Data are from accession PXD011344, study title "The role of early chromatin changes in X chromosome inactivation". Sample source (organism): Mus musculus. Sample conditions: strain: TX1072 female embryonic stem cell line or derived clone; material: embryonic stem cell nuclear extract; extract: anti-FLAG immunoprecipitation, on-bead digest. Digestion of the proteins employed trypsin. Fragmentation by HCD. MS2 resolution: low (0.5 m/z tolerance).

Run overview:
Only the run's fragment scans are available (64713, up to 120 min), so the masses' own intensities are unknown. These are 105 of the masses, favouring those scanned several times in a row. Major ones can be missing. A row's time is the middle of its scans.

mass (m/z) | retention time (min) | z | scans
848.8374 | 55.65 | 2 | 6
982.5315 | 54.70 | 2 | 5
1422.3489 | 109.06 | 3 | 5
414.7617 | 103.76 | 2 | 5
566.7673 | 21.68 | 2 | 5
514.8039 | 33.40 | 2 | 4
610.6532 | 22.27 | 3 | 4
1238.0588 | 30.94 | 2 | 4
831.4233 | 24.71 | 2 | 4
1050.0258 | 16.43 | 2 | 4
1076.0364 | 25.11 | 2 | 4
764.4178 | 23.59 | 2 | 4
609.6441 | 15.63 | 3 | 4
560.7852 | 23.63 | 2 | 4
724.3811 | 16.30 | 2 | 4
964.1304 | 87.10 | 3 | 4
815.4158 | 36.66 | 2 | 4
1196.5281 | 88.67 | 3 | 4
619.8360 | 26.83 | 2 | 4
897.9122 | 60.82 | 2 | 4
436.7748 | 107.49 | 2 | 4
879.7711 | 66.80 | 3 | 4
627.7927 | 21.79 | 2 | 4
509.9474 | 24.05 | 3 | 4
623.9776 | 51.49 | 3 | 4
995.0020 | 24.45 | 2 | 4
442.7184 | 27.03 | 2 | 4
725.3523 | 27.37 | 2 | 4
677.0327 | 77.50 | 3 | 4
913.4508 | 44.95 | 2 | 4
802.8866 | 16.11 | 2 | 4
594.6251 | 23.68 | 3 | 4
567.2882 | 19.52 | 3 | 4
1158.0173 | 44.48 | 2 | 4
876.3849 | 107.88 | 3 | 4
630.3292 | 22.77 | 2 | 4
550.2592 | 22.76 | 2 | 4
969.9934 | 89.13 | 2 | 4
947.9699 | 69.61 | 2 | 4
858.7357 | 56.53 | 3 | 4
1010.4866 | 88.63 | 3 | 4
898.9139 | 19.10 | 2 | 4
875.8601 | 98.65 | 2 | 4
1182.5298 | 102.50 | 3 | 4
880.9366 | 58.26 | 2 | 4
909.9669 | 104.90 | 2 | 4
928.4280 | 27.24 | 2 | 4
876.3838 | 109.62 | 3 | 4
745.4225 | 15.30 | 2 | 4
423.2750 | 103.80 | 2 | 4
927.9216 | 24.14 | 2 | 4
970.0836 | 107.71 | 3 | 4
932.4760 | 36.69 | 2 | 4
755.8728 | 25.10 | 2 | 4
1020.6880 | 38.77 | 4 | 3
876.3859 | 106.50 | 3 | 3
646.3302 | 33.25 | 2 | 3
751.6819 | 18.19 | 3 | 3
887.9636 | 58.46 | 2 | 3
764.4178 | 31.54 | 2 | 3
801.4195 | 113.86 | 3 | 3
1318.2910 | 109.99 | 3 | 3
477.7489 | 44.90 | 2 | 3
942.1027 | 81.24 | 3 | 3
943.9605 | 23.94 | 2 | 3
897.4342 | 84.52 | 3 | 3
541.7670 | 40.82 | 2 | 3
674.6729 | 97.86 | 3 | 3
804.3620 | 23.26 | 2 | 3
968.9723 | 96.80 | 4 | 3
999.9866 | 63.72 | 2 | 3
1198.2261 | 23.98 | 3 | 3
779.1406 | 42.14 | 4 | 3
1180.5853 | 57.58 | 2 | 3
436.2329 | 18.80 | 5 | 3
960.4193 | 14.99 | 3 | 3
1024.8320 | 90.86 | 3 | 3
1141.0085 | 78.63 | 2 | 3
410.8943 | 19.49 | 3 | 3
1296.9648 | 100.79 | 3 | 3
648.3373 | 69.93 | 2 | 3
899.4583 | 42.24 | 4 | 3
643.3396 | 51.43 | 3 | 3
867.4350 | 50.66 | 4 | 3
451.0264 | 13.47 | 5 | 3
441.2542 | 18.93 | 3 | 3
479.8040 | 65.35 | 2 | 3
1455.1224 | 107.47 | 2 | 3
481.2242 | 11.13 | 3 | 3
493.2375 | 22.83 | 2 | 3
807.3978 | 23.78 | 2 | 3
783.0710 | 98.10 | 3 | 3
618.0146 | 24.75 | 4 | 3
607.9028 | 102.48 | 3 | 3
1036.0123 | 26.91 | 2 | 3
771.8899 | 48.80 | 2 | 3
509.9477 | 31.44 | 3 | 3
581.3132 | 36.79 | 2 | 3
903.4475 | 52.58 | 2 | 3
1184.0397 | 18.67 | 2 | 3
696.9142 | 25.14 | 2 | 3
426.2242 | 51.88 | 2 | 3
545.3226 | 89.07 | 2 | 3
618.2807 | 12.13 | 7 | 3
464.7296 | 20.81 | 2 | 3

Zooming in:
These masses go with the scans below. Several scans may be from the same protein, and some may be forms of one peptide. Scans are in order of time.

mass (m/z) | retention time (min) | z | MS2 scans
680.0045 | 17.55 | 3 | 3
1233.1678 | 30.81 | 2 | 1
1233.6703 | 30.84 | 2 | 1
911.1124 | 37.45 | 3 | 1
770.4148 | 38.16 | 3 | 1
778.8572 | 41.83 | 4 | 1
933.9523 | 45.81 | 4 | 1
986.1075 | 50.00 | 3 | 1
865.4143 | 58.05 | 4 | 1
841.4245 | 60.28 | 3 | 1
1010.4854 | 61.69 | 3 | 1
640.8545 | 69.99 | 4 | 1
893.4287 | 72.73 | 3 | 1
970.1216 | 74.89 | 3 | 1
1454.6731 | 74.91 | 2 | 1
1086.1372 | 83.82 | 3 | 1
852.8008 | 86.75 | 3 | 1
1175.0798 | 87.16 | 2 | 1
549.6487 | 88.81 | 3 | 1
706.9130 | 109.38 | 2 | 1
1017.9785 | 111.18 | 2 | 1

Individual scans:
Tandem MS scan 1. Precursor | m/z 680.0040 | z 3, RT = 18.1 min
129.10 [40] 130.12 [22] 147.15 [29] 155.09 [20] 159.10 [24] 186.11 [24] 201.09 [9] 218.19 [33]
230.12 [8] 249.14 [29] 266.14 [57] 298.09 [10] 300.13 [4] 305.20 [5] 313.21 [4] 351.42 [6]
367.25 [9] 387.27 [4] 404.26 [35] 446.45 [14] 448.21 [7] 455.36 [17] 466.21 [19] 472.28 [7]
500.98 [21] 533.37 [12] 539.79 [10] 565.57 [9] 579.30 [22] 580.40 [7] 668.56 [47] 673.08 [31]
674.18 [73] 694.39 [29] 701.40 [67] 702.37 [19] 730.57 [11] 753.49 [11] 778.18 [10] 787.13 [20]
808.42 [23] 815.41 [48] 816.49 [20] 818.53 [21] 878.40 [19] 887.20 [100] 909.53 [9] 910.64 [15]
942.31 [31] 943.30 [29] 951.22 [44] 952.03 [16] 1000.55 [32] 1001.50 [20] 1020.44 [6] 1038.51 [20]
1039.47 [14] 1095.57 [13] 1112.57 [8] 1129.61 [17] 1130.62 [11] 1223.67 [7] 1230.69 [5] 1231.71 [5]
Possible peptides:
1. HQTVLDNTEGKNPAEWAK - high, 99%
Source protein: Serotransferrin (Tf, Q921I1)
Assignments:
147.15 y1 +K
218.19 y2 +A
404.26 y3 +W
533.37 y4 +E
701.40 y6 +PA
351.42 y6++
815.41 y7 +N
472.28 y8++ +K
1000.55 y9 +G
500.98 y9++
1129.61 y10 +E
565.57 y10++
1230.69 y11 +T
673.08 y12++ +N
730.57 y13++ +D
787.13 y14++ +L
887.20 y16++ +TV
951.22 y17++ +Q
266.14 b2 +HQ
367.25 b3 +T
466.21 b4 +V
579.30 b5 +L
694.39 b6 +D
808.42 b7 +N
909.53 b8 +T
455.36 b8++
1038.51 b9 +E
1095.57 b10 +G
1223.67 b11 +K
753.49 b14++ +NPA
129.10 y1-H2O
201.09 y2-NH3
387.27 y3-NH3
1112.57 y10-NH3
249.14 b2-NH3
448.21 b4-H2O
1020.44 b9-H2O
674.18 p-H2O+++
159.10 imm. W
580.40 b5 M+1
702.37 y6 M+1
816.49 y7 M+1
1001.50 y9 M+1
1039.47 b9 M+1
1130.62 y10 M+1

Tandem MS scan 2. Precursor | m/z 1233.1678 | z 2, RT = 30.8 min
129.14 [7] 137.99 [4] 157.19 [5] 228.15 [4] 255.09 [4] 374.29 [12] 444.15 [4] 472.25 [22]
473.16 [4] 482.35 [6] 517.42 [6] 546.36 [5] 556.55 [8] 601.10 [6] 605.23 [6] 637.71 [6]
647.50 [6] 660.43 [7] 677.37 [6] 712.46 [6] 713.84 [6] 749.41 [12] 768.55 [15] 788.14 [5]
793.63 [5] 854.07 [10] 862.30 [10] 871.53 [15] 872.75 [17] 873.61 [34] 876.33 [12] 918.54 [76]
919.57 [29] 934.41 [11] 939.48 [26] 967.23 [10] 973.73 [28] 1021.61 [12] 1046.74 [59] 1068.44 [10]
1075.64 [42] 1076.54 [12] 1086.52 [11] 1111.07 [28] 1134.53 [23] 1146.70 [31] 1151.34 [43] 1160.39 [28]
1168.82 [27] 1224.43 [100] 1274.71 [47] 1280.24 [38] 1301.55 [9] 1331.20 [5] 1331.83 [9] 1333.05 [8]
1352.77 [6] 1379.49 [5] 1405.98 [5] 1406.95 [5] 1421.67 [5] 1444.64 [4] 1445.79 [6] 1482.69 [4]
Possible peptides:
1. RAEDEHLGILGPPIHANVGDKVK - high, 99%
Source protein: Ceruloplasmin (Cp, Q61147)
Assignments:
374.29 y3 +KVK
546.36 y5 +GD
1274.71 y12
1331.83 y13 +G
472.25 b4
1021.61 b9
1134.53 b10 +L
854.07 b16++
1046.74 b20++
1160.39 b22++ +KV
444.15 a4
1224.43 p-H2O++
473.16 b4 M+1

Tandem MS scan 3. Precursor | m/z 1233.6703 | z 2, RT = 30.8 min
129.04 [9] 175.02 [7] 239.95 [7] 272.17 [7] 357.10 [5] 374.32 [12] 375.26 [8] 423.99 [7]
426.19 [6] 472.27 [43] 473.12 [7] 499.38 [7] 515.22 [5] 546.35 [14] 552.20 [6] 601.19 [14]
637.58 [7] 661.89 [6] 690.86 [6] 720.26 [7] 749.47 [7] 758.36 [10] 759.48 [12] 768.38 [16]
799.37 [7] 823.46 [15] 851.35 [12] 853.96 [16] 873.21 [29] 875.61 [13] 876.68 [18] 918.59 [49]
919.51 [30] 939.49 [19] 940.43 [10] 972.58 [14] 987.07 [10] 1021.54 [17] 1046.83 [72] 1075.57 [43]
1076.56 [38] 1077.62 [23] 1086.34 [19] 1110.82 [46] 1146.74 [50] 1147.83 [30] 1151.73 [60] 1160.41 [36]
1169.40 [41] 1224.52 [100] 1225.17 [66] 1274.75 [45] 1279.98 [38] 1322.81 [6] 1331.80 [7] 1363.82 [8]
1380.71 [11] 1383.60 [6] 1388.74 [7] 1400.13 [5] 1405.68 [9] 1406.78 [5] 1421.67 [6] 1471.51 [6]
Possible peptides:
1. RAEDEHLGILGPPIHANVGDKVK as its M+1 isotope - high, 99%
Source protein: Ceruloplasmin (Cp, Q61147)
Assignments:
374.32 y3 +KVK
546.35 y5 +GD
759.48 y7 +NV
1274.75 y12
1331.80 y13 +G
357.10 b3 +RAE
472.27 b4 +D
601.19 b5 +E
851.35 b7 +HL
1021.54 b9 +GI
853.96 b16++
1046.83 b20++
1160.41 b22++ +KV
720.26 b6-H2O
823.46 a7
129.04 a1 or y1-H2O
1110.82 b21++ or y21-H2O++
1224.52 p-H2O++
473.12 b4 M+1

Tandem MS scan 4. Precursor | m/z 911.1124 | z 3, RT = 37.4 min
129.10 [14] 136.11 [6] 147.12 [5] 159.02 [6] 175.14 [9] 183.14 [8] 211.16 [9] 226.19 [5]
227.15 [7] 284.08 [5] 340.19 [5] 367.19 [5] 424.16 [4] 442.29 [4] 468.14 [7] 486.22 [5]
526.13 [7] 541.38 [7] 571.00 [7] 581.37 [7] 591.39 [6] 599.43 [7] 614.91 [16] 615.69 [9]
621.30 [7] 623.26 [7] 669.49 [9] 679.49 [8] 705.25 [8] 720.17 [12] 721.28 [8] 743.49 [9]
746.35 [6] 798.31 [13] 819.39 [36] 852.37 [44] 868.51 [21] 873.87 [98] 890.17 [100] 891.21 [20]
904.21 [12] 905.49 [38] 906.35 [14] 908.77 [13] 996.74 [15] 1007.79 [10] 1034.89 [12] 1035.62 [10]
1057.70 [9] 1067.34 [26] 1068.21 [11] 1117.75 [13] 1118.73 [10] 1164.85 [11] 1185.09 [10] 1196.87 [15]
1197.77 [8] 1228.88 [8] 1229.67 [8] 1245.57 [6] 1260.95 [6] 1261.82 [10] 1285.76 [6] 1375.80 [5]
Possible peptides:
1. LPEGTTPEKYLGAEYM(ox)QSVGNM(ox)RK - fairly high, 90%
Source protein: Serotransferrin (Tf, Q921I1)
Assignments:
147.12 y1 +K
621.30 y5
720.17 y6 +V
1245.57 y10
623.26 y10++
890.17 y15++
1067.34 y18++ +PEK
1117.75 y19++ +T
1196.87 y21++ +GT
798.31 y21+++
1260.95 y22++ +E
873.87 y23+++ +P
211.16 b2 +LP
340.19 b3 +E
599.43 b6 +GTT
1229.67 b11
129.10 y1-H2O
581.37 b6-H2O
183.14 a2
679.49 b13++ or y17+++
905.49 p-H2O+++
136.11 imm. Y

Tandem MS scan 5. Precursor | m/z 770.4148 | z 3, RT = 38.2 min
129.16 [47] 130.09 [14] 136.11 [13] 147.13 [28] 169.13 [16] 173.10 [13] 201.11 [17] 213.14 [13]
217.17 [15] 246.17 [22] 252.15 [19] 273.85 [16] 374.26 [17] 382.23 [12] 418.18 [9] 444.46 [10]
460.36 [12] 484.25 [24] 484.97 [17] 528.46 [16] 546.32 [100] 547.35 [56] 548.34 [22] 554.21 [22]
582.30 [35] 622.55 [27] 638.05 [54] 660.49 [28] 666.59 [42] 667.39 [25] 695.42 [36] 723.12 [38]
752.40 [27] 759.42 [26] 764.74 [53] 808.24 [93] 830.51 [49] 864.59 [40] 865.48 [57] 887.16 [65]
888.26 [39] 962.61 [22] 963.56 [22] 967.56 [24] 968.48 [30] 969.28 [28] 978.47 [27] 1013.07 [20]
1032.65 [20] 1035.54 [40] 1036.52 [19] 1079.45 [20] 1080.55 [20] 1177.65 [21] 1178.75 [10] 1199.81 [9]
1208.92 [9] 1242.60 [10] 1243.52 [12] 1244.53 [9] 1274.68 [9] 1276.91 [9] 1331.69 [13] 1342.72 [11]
Compared with scan 2, the neutral mass is about 156.10 Da lighter. The peaks in common include that scan's y3, y5, y12 and y13. Shifted by that mass, divided by the ion's charge: that scan's b9 to 865.48 (b8 here), b10 to 978.47 (b9 here), b20++ to 968.48 (b19++ here).
Possible peptides:
1. AEDEHLGILGPPIHANVGDKVK - high, 99%
Source protein: Ceruloplasmin (Cp, Q61147)
Assignments:
147.13 y1 +K
246.17 y2 +V
374.26 y3 +K
546.32 y5 +GD
273.85 y5++
759.42 y7 +NV
830.51 y8 +A
967.56 y9 +H
484.25 y9++
1177.65 y11 +PI
1274.68 y12 +P
638.05 y12++
1331.69 y13 +G
666.59 y13++
723.12 y14++ +L
808.24 y16++ +GI
864.59 y17++ +L
622.55 y18+++ +H
201.11 b2 +AE
582.30 b5 +DEH
695.42 b6 +L
752.40 b7 +G
865.48 b8 +I
978.47 b9 +L
1035.54 b10 +G
1342.72 b13 +PPI
968.48 b19++
1032.65 b20++ +K
129.16 y1-H2O
173.10 a2
554.21 a5
764.74 p-H2O+++
1036.52 b10 M+1
1178.75 y11 M+1

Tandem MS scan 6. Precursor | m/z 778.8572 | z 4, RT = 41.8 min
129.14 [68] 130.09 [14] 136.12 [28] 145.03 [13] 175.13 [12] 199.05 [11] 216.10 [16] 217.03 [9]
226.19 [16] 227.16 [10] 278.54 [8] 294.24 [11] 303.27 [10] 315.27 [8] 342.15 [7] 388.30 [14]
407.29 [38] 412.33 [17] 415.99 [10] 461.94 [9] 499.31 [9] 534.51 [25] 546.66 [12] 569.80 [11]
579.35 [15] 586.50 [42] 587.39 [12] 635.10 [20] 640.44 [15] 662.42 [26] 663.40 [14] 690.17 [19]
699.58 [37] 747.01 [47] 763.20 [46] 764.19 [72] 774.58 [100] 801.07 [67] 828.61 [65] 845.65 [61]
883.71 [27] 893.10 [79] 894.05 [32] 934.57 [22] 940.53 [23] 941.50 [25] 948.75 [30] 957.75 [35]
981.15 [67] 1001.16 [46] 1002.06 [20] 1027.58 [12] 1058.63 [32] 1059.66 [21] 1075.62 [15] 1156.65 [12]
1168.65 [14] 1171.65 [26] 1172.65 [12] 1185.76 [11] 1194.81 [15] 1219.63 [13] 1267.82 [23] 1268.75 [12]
Possible peptides:
1. TAPPVLPTGYDSEEEEESRPMSYDEKR - high, 99%
Source protein: Bromodomain-containing protein 2 (Brd2, Q7JJ13)
Assignments:
175.13 y1 +R
303.27 y2 +K
635.10 y10++
699.58 y11++ +E
764.19 y12++ +E
828.61 y13++ +E
893.10 y14++ +E
957.75 y15++ +E
1001.16 y16++ +S
1058.63 y17++ +D
1168.65 y19++ +GY
1267.82 y21++ +PT
845.65 y21+++
981.15 y25+++
579.35 b6
145.03 a2
1171.65 a12
774.58 p-H2O++++
136.12 imm. Y

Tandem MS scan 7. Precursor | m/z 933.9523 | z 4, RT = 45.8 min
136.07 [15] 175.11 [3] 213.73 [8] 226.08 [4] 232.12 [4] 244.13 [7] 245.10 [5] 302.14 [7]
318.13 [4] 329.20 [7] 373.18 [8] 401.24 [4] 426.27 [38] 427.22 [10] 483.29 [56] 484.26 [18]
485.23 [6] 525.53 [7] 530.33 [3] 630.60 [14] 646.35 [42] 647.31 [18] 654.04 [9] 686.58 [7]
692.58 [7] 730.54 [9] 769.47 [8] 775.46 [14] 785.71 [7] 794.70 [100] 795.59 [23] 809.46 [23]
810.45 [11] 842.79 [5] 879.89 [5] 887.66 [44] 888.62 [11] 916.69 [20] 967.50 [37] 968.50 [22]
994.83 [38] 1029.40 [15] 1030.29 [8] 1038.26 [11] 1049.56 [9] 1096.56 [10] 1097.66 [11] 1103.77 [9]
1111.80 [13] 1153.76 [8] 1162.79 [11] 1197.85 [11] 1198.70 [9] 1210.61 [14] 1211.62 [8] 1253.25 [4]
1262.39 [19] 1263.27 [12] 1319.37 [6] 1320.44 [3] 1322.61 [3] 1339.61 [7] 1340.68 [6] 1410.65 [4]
Possible peptides:
1. VTFHNKGQHPLSIQPM(ox)GVSFTAENEGTYYGPPGR - high, 99%
Source protein: Ceruloplasmin (Cp, Q61147)
Assignments:
175.11 y1 +R
232.12 y2 +G
329.20 y3 +P
426.27 y4 +P
213.73 y4++
483.29 y5 +G
646.35 y6 +Y
809.46 y7 +Y
967.50 y9 +GT
1096.56 y10 +E
1210.61 y11 +N
1339.61 y12 +E
1410.65 y13 +A
1049.56 b9
525.53 b9++
730.54 b13++
794.70 b14++ +Q
916.69 b16++ +PM(ox)
994.83 b18++ +GV
1038.26 b19++ +S
1111.80 b20++ +F
775.46 b21+++ +T
1197.85 b22++ +A
1262.39 b23++ +E
1319.37 b24++ +N
1322.61 y12-NH3
1253.25 b23-H2O++
630.60 b11++ or b17+++
136.07 imm. Y
427.22 y4 M+1
484.26 y5 M+1
647.31 y6 M+1
810.45 y7 M+1
968.50 y9 M+1
1211.62 y11 M+1
1340.68 y12 M+1

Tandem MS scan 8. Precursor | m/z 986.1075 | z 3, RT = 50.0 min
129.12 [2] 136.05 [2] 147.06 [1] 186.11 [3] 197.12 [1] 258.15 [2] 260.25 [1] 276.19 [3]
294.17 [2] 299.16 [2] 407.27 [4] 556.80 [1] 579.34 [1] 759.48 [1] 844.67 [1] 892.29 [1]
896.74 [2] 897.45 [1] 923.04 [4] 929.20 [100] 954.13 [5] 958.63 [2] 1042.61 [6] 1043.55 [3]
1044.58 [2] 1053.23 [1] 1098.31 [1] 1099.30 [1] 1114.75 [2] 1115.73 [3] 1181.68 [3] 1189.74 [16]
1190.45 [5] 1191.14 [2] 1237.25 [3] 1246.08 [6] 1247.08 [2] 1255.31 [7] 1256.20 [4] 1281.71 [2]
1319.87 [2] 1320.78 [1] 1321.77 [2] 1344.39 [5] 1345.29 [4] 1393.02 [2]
Against scan 6, the neutral mass is about 156.10 Da lighter. Shared peaks include scan 6's b6. Moved by the same mass, divided by the ion's charge: scan 6's y21++ to 1189.74 (y20++ here), y25+++ to 929.20 (y24+++ here).
Possible peptides:
1. TAPPVLPTGYDSEEEEESRPMSYDEK - fairly high, 90%
Source protein: Bromodomain-containing protein 2 (Brd2, Q7JJ13)
Assignments:
276.19 y2 +EK
1189.74 y20++
1246.08 y21++ +L
1344.39 y23++ +PV
896.74 y23+++
929.20 y24+++ +P
579.34 b6
129.12 y1-H2O
1237.25 y21-H2O++
1181.68 b12-H2O
136.05 imm. Y

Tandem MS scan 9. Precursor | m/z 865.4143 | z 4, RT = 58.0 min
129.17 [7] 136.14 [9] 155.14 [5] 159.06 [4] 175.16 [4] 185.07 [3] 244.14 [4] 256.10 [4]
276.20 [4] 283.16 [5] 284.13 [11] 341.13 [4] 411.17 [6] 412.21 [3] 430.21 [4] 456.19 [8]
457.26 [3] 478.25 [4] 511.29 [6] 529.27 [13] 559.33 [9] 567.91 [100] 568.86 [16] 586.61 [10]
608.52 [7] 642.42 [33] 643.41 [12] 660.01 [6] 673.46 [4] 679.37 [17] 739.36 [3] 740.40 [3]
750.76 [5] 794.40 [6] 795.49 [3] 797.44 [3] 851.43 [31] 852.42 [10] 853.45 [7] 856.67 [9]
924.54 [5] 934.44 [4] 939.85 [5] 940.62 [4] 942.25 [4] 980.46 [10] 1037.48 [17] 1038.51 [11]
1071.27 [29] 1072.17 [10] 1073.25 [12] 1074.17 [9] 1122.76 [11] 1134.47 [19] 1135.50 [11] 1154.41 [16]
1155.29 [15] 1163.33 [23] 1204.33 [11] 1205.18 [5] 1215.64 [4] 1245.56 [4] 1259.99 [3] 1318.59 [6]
Possible peptides:
1. ADDKVLPGQQYVYVLHANEPSPGEGDSNCVTR - high, 99%
Source protein: Ceruloplasmin (Cp, Q61147)
Assignments:
175.16 y1 +R
276.20 y2 +T
478.25 y4 +CV
679.37 y6 +SN
794.40 y7 +D
851.43 y8 +G
980.46 y9 +E
1037.48 y10 +G
1134.47 y11 +P
567.91 y11++
1318.59 y13 +PS
660.01 y13++
942.25 y18++
1073.25 y20++ +YV
1122.76 y21++ +V
1204.33 y22++ +Y
430.21 b4
529.27 b5 +V
642.42 b6 +L
924.54 b9 +PGQ
1215.64 b11 +QY
608.52 b11++
1071.27 b19++
1163.33 b21++ +PS
284.13 b3-H2O
511.29 b5-H2O
159.06 a2
136.14 imm. Y
643.41 b6 M+1
795.49 y7 M+1
852.42 y8 M+1
1038.51 y10 M+1
1135.50 y11 M+1

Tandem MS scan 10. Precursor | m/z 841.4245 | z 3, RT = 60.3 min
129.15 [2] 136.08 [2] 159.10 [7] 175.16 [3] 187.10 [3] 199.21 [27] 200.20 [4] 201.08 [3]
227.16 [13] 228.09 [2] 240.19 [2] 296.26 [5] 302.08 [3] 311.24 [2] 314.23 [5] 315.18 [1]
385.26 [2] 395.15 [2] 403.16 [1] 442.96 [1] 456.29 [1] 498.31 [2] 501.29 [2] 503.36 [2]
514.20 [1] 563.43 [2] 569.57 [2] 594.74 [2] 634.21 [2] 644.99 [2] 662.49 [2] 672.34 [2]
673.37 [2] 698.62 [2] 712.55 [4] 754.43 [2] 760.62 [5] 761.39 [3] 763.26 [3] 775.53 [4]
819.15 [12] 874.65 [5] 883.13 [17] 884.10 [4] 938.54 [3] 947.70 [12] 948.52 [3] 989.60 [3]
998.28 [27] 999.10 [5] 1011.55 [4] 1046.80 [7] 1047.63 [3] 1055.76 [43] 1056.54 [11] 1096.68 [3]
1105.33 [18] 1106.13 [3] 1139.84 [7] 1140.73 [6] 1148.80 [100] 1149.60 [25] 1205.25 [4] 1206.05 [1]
Possible peptides:
1. LISVDTEQSNFYLQNGPDRIGR - high, 99%
Source protein: Ceruloplasmin (Cp, Q61147)
Assignments:
175.16 y1 +R
501.29 y4 +RIG
775.53 y13++
819.15 y14++ +S
883.13 y15++ +Q
947.70 y16++ +E
998.28 y17++ +T
1055.76 y18++ +D
1105.33 y19++ +V
1148.80 y20++ +S
1205.25 y21++ +I
227.16 b2 +LI
314.23 b3 +S
1011.55 b18++
938.54 y16-H2O++
296.26 b3-H2O
199.21 a2
136.08 imm. Y

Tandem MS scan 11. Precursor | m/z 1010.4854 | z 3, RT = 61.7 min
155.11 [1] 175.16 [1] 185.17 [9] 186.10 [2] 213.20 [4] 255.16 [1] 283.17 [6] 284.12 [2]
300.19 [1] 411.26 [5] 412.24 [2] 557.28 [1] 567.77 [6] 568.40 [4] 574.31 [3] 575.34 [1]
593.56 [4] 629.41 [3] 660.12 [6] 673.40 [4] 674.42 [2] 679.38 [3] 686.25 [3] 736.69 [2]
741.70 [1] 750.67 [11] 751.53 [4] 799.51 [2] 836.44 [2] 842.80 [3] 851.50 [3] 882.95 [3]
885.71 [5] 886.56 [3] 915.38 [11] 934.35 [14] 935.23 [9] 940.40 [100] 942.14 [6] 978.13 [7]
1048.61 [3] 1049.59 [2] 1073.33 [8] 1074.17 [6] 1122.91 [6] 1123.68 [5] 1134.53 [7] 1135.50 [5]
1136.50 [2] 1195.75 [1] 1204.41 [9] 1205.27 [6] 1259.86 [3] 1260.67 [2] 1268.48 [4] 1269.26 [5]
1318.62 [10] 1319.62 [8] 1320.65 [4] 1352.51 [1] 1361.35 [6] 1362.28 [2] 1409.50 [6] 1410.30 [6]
Relative to scan 9, the neutral mass is about 429.19 Da lighter. Shared peaks include scan 9's y1, y6, y8, y11, y11++, y13, y18++ and y20++. Shifted by that mass: scan 9's b6 to 213.20 (b2 here).
Possible peptides:
1. VLPGQQYVYVLHANEPSPGEGDSNCVTR - fairly high, 90%
Source protein: Ceruloplasmin (Cp, Q61147)
Assignments:
175.16 y1 +R
679.38 y6
851.50 y8 +GD
1134.53 y11 +PGE
567.77 y11++
1318.62 y13 +PS
942.14 y18++
1073.33 y20++ +YV
1409.50 y26++
213.20 b2 +VL
1048.61 b9
185.17 a2
1204.41 y22++ or y12-NH3
1135.50 y11 M+1
1319.62 y13 M+1

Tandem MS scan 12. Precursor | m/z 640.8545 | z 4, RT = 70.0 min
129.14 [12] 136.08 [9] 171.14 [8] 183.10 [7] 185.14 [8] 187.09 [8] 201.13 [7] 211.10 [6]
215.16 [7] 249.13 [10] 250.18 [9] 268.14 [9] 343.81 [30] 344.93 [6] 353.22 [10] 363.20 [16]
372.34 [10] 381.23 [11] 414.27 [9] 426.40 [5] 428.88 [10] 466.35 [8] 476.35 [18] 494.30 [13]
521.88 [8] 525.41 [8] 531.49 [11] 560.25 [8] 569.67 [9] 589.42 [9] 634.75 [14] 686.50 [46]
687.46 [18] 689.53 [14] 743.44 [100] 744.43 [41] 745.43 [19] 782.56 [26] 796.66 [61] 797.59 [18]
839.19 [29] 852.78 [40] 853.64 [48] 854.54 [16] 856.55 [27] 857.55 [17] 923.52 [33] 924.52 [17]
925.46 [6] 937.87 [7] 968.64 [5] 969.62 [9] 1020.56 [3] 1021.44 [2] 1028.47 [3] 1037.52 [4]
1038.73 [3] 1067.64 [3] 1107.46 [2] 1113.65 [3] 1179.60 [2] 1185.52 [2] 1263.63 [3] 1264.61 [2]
Possible peptides:
1. IYHSHVDAPKDIASGLIGPLILCK - high, 99%
Source protein: Ceruloplasmin (Cp, Q61147)
Assignments:
250.18 y2 +CK
363.20 y3 +L
476.35 y4 +I
589.42 y5 +L
686.50 y6 +P
343.81 y6++
743.44 y7 +G
372.34 y7++
856.55 y8 +I
428.88 y8++
969.62 y9 +L
1113.65 y11 +SG
414.27 b3 +IYH
923.52 b8
1020.56 b9 +P
1263.63 b11 +KD
796.66 b15++
531.49 b15+++
852.78 b16++ +L
129.14 y1-H2O
249.13 a2
136.08 imm. Y
687.46 y6 M+1
744.43 y7 M+1
857.55 y8 M+1
924.52 b8 M+1
1264.61 b11 M+1

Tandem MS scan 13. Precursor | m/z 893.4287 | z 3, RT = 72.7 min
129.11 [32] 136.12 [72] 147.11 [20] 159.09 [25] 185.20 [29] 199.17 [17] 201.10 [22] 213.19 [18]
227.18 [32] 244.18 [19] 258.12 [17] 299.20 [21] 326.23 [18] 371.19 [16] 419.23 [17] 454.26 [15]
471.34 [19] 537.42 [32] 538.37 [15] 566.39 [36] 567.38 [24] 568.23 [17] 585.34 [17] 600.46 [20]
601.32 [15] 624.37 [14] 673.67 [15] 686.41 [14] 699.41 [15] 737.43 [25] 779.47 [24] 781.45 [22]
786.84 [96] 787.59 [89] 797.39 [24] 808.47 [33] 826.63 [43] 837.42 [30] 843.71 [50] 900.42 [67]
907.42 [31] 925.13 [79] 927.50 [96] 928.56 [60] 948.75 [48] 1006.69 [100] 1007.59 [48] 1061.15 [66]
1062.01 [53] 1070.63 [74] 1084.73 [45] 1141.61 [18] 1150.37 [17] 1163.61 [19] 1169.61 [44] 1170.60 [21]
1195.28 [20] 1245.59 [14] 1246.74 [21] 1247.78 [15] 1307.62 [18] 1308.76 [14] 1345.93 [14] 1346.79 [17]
Possible peptides: no peptide assigned

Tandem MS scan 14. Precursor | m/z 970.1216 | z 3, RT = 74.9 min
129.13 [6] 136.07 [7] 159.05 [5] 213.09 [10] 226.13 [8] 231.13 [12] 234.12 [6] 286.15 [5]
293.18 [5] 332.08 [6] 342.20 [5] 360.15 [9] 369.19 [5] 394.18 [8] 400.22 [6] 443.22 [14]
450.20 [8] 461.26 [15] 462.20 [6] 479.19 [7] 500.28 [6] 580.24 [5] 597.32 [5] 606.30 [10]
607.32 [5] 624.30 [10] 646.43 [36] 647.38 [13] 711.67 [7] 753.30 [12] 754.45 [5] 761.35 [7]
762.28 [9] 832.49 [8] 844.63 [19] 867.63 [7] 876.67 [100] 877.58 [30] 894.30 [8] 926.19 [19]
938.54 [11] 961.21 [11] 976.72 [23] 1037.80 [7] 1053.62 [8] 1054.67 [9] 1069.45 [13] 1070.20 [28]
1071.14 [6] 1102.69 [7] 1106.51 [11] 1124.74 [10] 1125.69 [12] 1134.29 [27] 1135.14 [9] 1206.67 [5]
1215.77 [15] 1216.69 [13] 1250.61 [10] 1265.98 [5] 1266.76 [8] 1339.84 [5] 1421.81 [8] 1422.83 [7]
Possible peptides:
1. ETFTYEWTVPKEM(ox)GPTYADPVCLSK - high, 99%
Source protein: Ceruloplasmin (Cp, Q61147)
Assignments:
234.12 y2 +SK
450.20 y4 +CL
646.43 y6 +PV
761.35 y7 +D
832.49 y8 +A
597.32 y11++ +PTY
1250.61 y12 +G
876.67 y16++
926.19 y17++ +V
976.72 y18++ +T
1069.45 y19++ +W
1134.29 y20++ +E
1215.77 y21++ +Y
1265.98 y22++ +T
844.63 y22+++
1339.84 y23++ +F
231.13 b2 +ET
479.19 b4 +FT
129.13 y1-H2O
867.63 y16-H2O++
1206.67 y21-H2O++
213.09 b2-H2O
360.15 b3-H2O
461.26 b4-H2O
624.30 b5-H2O
753.30 b6-H2O
136.07 imm. Y
159.05 imm. W
462.20 b4-H2O M+1
647.38 y6 M+1
754.45 b6-H2O M+1

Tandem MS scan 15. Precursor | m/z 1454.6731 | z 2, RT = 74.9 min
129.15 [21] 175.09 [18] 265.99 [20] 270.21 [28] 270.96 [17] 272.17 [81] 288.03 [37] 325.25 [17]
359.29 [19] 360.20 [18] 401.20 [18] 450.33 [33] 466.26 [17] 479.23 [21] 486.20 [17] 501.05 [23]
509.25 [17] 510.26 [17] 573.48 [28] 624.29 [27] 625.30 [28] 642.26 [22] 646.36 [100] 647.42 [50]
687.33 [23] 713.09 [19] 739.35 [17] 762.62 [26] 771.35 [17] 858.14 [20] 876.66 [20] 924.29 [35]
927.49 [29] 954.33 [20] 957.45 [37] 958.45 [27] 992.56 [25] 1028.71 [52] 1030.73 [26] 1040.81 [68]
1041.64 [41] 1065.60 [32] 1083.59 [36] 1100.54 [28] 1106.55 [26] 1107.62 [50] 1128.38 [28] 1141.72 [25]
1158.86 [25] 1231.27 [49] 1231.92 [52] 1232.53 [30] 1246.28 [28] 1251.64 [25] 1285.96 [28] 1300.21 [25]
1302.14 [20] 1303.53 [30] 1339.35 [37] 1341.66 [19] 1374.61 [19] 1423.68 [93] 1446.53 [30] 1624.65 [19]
Same neutral mass as scan 14, at another charge and at about the same time. The peaks in common include scan 14's b4, y4, y6 and y16++.
Possible peptides:
1. ETFTYEWTVPKEM(ox)GPTYADPVCLSK - fairly high, 90%
Source protein: Ceruloplasmin (Cp, Q61147)
Assignments:
450.33 y4
646.36 y6 +PV
876.66 y16++
479.23 b4
642.26 b5 +Y
771.35 b6 +E
957.45 b7 +W
129.15 y1-H2O
624.29 b5-H2O
1446.53 p-NH3++
647.42 y6 M+1
958.45 b7 M+1

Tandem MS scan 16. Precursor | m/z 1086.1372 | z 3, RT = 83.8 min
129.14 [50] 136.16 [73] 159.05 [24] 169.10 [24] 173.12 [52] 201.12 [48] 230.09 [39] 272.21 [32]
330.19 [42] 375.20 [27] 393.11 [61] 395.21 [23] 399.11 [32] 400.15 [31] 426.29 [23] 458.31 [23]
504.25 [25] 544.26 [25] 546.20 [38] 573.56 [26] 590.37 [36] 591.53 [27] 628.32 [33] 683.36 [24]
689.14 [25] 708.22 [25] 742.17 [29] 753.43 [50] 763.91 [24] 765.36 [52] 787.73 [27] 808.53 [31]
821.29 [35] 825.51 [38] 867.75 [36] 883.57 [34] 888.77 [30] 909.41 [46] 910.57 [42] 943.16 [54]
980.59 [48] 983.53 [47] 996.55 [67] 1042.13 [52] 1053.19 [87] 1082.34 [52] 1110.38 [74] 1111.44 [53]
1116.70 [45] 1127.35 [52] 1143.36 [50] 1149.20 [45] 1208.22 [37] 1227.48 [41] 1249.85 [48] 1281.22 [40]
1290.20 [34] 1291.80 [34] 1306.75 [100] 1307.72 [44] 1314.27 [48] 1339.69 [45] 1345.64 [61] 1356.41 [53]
Possible peptides:
1. AEETDVDDEFERPTMSFESYLSYDQPR - fairly high, 90%
Source protein: Elongin-A (Eloa, Q8CB77)
Assignments:
272.21 y2 +PR
765.36 y6
1127.35 y18++
1306.75 y21++ +DDE
1356.41 y22++ +V
201.12 b2 +AE
330.19 b3 +E
546.20 b5 +TD
883.57 b15++
1290.20 b22++
742.17 b7-H2O
173.12 a2
136.16 imm. Y

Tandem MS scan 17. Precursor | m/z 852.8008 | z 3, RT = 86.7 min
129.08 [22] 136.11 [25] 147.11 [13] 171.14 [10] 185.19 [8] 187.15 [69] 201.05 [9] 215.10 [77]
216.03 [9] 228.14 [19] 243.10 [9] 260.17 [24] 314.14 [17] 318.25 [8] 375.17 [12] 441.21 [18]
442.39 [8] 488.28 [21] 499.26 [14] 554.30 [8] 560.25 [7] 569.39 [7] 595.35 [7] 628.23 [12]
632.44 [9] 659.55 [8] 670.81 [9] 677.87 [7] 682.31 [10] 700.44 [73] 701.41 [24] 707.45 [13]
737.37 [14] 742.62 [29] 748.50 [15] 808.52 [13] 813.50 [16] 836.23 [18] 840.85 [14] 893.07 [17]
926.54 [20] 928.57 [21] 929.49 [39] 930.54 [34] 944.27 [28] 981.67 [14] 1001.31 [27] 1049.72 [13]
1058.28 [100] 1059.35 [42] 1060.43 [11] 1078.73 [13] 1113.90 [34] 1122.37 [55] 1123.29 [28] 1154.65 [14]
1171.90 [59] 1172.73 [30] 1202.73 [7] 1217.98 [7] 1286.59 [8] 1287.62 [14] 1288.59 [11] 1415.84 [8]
Possible peptides:
1. TLVQNNCLTRPNIYLIPDIDLK - high, 99%
Source protein: SWI/SNF complex subunit SMARCC1 (Smarcc1, P97496)
Assignments:
147.11 y1 +K
260.17 y2 +L
375.17 y3 +D
488.28 y4 +I
700.44 y6 +PD
813.50 y7 +I
926.54 y8 +L
1202.73 y10 +IY
707.45 y12++ +PN
836.23 y14++ +TR
595.35 y15+++ +L
944.27 y16++ +C
1001.31 y17++ +N
1058.28 y18++ +N
1122.37 y19++ +Q
748.50 y19+++
1171.90 y20++ +V
215.10 b2 +TL
314.14 b3 +V
677.87 b12++
929.49 b16++
129.08 y1-H2O
243.10 y2-NH3
682.31 y6-H2O
187.15 a2
136.11 imm. Y
701.41 y6 M+1

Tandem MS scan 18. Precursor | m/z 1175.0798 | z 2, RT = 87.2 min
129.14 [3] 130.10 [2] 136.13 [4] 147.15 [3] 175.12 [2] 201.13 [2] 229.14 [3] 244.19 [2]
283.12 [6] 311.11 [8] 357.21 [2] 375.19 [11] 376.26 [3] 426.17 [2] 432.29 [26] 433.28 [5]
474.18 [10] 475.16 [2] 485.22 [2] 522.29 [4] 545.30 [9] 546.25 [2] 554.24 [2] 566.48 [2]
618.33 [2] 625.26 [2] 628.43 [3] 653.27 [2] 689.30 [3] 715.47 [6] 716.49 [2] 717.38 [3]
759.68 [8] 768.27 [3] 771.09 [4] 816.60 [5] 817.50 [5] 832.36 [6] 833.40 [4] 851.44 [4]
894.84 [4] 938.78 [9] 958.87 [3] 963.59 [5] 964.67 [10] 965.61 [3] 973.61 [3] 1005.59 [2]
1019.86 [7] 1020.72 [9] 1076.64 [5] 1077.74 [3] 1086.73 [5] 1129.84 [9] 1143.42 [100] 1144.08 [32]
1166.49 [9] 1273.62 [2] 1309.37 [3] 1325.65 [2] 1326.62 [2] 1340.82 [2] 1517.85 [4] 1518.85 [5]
Possible peptides:
1. M(ox)YYSGVDPTKDIFTGLIGPMK - high, 99%
Source protein: Ceruloplasmin (Cp, Q61147)
Assignments:
147.15 y1 +K
375.19 y3 +PM
432.29 y4 +G
545.30 y5 +I
715.47 y7 +GL
816.60 y8 +T
963.59 y9 +F
1076.64 y10 +I
1517.85 y14
759.68 y14++
938.78 y18++
311.11 b2 +M(ox)Y
474.18 b3 +Y
618.33 b5 +SG
717.38 b6 +V
832.36 b7 +D
1273.62 b11
129.14 y1-H2O
357.21 y3-H2O
283.12 a2
689.30 a6
136.13 imm. Y
376.26 y3 M+1
433.28 y4 M+1
475.16 b3 M+1
546.25 y5 M+1
716.49 y7 M+1
833.40 b7 M+1
1077.74 y10 M+1

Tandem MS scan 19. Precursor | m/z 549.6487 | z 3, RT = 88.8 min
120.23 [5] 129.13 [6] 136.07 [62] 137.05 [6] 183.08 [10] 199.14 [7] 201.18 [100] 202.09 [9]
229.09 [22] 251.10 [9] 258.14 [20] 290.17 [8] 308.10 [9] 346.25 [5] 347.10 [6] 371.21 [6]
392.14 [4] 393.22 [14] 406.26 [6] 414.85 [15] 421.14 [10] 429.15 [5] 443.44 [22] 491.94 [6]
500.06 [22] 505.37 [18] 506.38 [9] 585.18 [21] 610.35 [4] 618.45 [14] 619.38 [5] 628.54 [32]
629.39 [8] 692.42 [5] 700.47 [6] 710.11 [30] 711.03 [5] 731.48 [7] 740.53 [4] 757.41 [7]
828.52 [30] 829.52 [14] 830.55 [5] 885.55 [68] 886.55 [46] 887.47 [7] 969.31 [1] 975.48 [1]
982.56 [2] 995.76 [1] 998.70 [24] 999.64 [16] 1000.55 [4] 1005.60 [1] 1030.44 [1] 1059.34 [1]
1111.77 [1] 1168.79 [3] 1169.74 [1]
Possible peptides:
1. DLYSGLIGPLIVCRK - high, 99%
Source protein: Ceruloplasmin (Cp, Q61147)
Assignments:
406.26 y3 +CRK
505.37 y4 +V
618.45 y5 +I
731.48 y6 +L
828.52 y7 +P
414.85 y7++
885.55 y8 +G
443.44 y8++
998.70 y9 +I
500.06 y9++
1111.77 y10 +L
1168.79 y11 +G
585.18 y11++
628.54 y12++ +S
710.11 y13++ +Y
229.09 b2 +DL
392.14 b3 +Y
129.13 y1-H2O
201.18 a2
136.07 imm. Y
829.52 y7 M+1
886.55 y8 M+1
999.64 y9 M+1
1169.74 y11 M+1

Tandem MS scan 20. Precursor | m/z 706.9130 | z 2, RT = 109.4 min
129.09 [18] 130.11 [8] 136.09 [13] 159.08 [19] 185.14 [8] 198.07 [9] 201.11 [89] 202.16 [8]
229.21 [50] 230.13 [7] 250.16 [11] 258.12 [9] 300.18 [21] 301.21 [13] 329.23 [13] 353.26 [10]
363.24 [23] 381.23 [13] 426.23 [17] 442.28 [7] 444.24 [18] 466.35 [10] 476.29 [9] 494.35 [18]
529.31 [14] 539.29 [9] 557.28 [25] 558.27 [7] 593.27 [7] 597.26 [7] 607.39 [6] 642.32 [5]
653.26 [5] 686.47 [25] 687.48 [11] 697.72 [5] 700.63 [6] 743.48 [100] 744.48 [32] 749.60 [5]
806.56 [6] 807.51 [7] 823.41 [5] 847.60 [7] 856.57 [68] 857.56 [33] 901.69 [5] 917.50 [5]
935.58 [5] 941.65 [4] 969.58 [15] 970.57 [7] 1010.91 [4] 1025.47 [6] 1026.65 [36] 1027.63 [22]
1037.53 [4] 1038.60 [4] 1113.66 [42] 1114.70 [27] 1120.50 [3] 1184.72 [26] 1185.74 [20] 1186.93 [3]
Relative to scan 12, this peptide measures about 1147.58 Da lighter. Recurring here: scan 12's y2, y3, y4, y6, y7, y8, y9 and y11.
Possible peptides:
1. DIASGLIGPLILCK - high, 99%
Source protein: Ceruloplasmin (Cp, Q61147)
Assignments:
250.16 y2 +CK
363.24 y3 +L
476.29 y4 +I
686.47 y6 +PL
743.48 y7 +G
856.57 y8 +I
969.58 y9 +L
1026.65 y10 +G
1113.66 y11 +S
1184.72 y12 +A
229.21 b2 +DI
300.18 b3 +A
444.24 b5 +SG
557.28 b6 +L
129.09 y1-H2O
426.23 b5-H2O
539.29 b6-H2O
806.56 b9-H2O
201.11 a2
529.31 a6
642.32 a7
558.27 b6 M+1
687.48 y6 M+1
744.48 y7 M+1
857.56 y8 M+1
970.57 y9 M+1
1027.63 y10 M+1
1114.70 y11 M+1
1185.74 y12 M+1

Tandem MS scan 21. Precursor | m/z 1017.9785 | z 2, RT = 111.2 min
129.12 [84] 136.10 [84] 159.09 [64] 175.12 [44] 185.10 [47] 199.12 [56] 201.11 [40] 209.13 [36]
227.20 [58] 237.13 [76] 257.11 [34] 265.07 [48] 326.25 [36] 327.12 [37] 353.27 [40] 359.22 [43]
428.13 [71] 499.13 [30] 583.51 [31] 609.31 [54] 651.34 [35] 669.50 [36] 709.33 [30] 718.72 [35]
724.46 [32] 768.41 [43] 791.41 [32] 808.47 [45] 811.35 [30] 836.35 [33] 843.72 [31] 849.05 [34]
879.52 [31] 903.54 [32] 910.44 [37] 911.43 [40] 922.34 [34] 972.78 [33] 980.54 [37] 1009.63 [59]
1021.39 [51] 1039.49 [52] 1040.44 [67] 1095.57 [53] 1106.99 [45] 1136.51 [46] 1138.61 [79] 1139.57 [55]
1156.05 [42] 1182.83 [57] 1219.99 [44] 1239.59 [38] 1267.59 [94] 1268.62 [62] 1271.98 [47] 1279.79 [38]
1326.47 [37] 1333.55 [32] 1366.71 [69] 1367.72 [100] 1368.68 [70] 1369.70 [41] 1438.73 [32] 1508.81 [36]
Possible peptides:
1. TYYVAAVEVEWDYSPSR - high, 99%
Source protein: Ceruloplasmin (Cp, Q61147)
Assignments:
175.12 y1 +R
359.22 y3 +PS
609.31 y5 +YS
724.46 y6 +D
910.44 y7 +W
1039.49 y8 +E
1138.61 y9 +V
1267.59 y10 +E
1366.71 y11 +V
1508.81 y13 +AA
265.07 b2 +TY
428.13 b3 +Y
669.50 b6 +VAA
768.41 b7 +V
651.34 b6-H2O
237.13 a2
136.10 imm. Y
159.09 imm. W
1139.57 y9 M+1
1268.62 y10 M+1

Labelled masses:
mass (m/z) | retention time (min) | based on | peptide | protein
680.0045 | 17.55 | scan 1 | HQTVLDNTEGKNPAEWAK | Tf
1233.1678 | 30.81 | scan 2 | RAEDEHLGILGPPIHANVGDKVK | Cp
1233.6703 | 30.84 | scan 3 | RAEDEHLGILGPPIHANVGDKVK as its M+1 isotope | Cp
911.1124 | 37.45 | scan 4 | LPEGTTPEKYLGAEYM(ox)QSVGNM(ox)RK | Tf
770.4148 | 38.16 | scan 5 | AEDEHLGILGPPIHANVGDKVK | Cp
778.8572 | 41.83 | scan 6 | TAPPVLPTGYDSEEEEESRPMSYDEKR | Brd2
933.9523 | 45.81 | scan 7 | VTFHNKGQHPLSIQPM(ox)GVSFTAENEGTYYGPPGR | Cp
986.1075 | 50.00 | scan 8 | TAPPVLPTGYDSEEEEESRPMSYDEK | Brd2
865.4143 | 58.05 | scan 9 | ADDKVLPGQQYVYVLHANEPSPGEGDSNCVTR | Cp
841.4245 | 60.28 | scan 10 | LISVDTEQSNFYLQNGPDRIGR | Cp
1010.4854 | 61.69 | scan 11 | VLPGQQYVYVLHANEPSPGEGDSNCVTR | Cp
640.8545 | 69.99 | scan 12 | IYHSHVDAPKDIASGLIGPLILCK | Cp
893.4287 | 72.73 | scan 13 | unknown | -
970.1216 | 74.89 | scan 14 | ETFTYEWTVPKEM(ox)GPTYADPVCLSK | Cp
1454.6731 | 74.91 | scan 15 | ETFTYEWTVPKEM(ox)GPTYADPVCLSK | Cp
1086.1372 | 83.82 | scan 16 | AEETDVDDEFERPTMSFESYLSYDQPR | Eloa
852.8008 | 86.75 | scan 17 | TLVQNNCLTRPNIYLIPDIDLK | Smarcc1
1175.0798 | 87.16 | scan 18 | M(ox)YYSGVDPTKDIFTGLIGPMK | Cp
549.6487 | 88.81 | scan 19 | DLYSGLIGPLIVCRK | Cp
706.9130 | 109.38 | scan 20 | DIASGLIGPLILCK | Cp
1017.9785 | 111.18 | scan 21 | TYYVAAVEVEWDYSPSR | Cp

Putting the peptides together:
- Scans 1 and 4: 2 peptides of Serotransferrin (Tf, Q921I1). These scans cover residues 555-572 and 659-682 of its 697 residues.
- Scans 2, 3, 5, 7, 9, 10, 11, 12, 14, 15, 18, 19, 20 and 21: 12 peptides of Ceruloplasmin (Cp, Q61147). These scans cover residues 44-65, 145-200, 462-495, 508-553, 728-744, 794-816 and 883-897 of its 1061 residues.
- Scans 6 and 8: 2 peptides of Bromodomain-containing protein 2 (Brd2, Q7JJ13). These scans cover residues 620-646 of its 798 residues.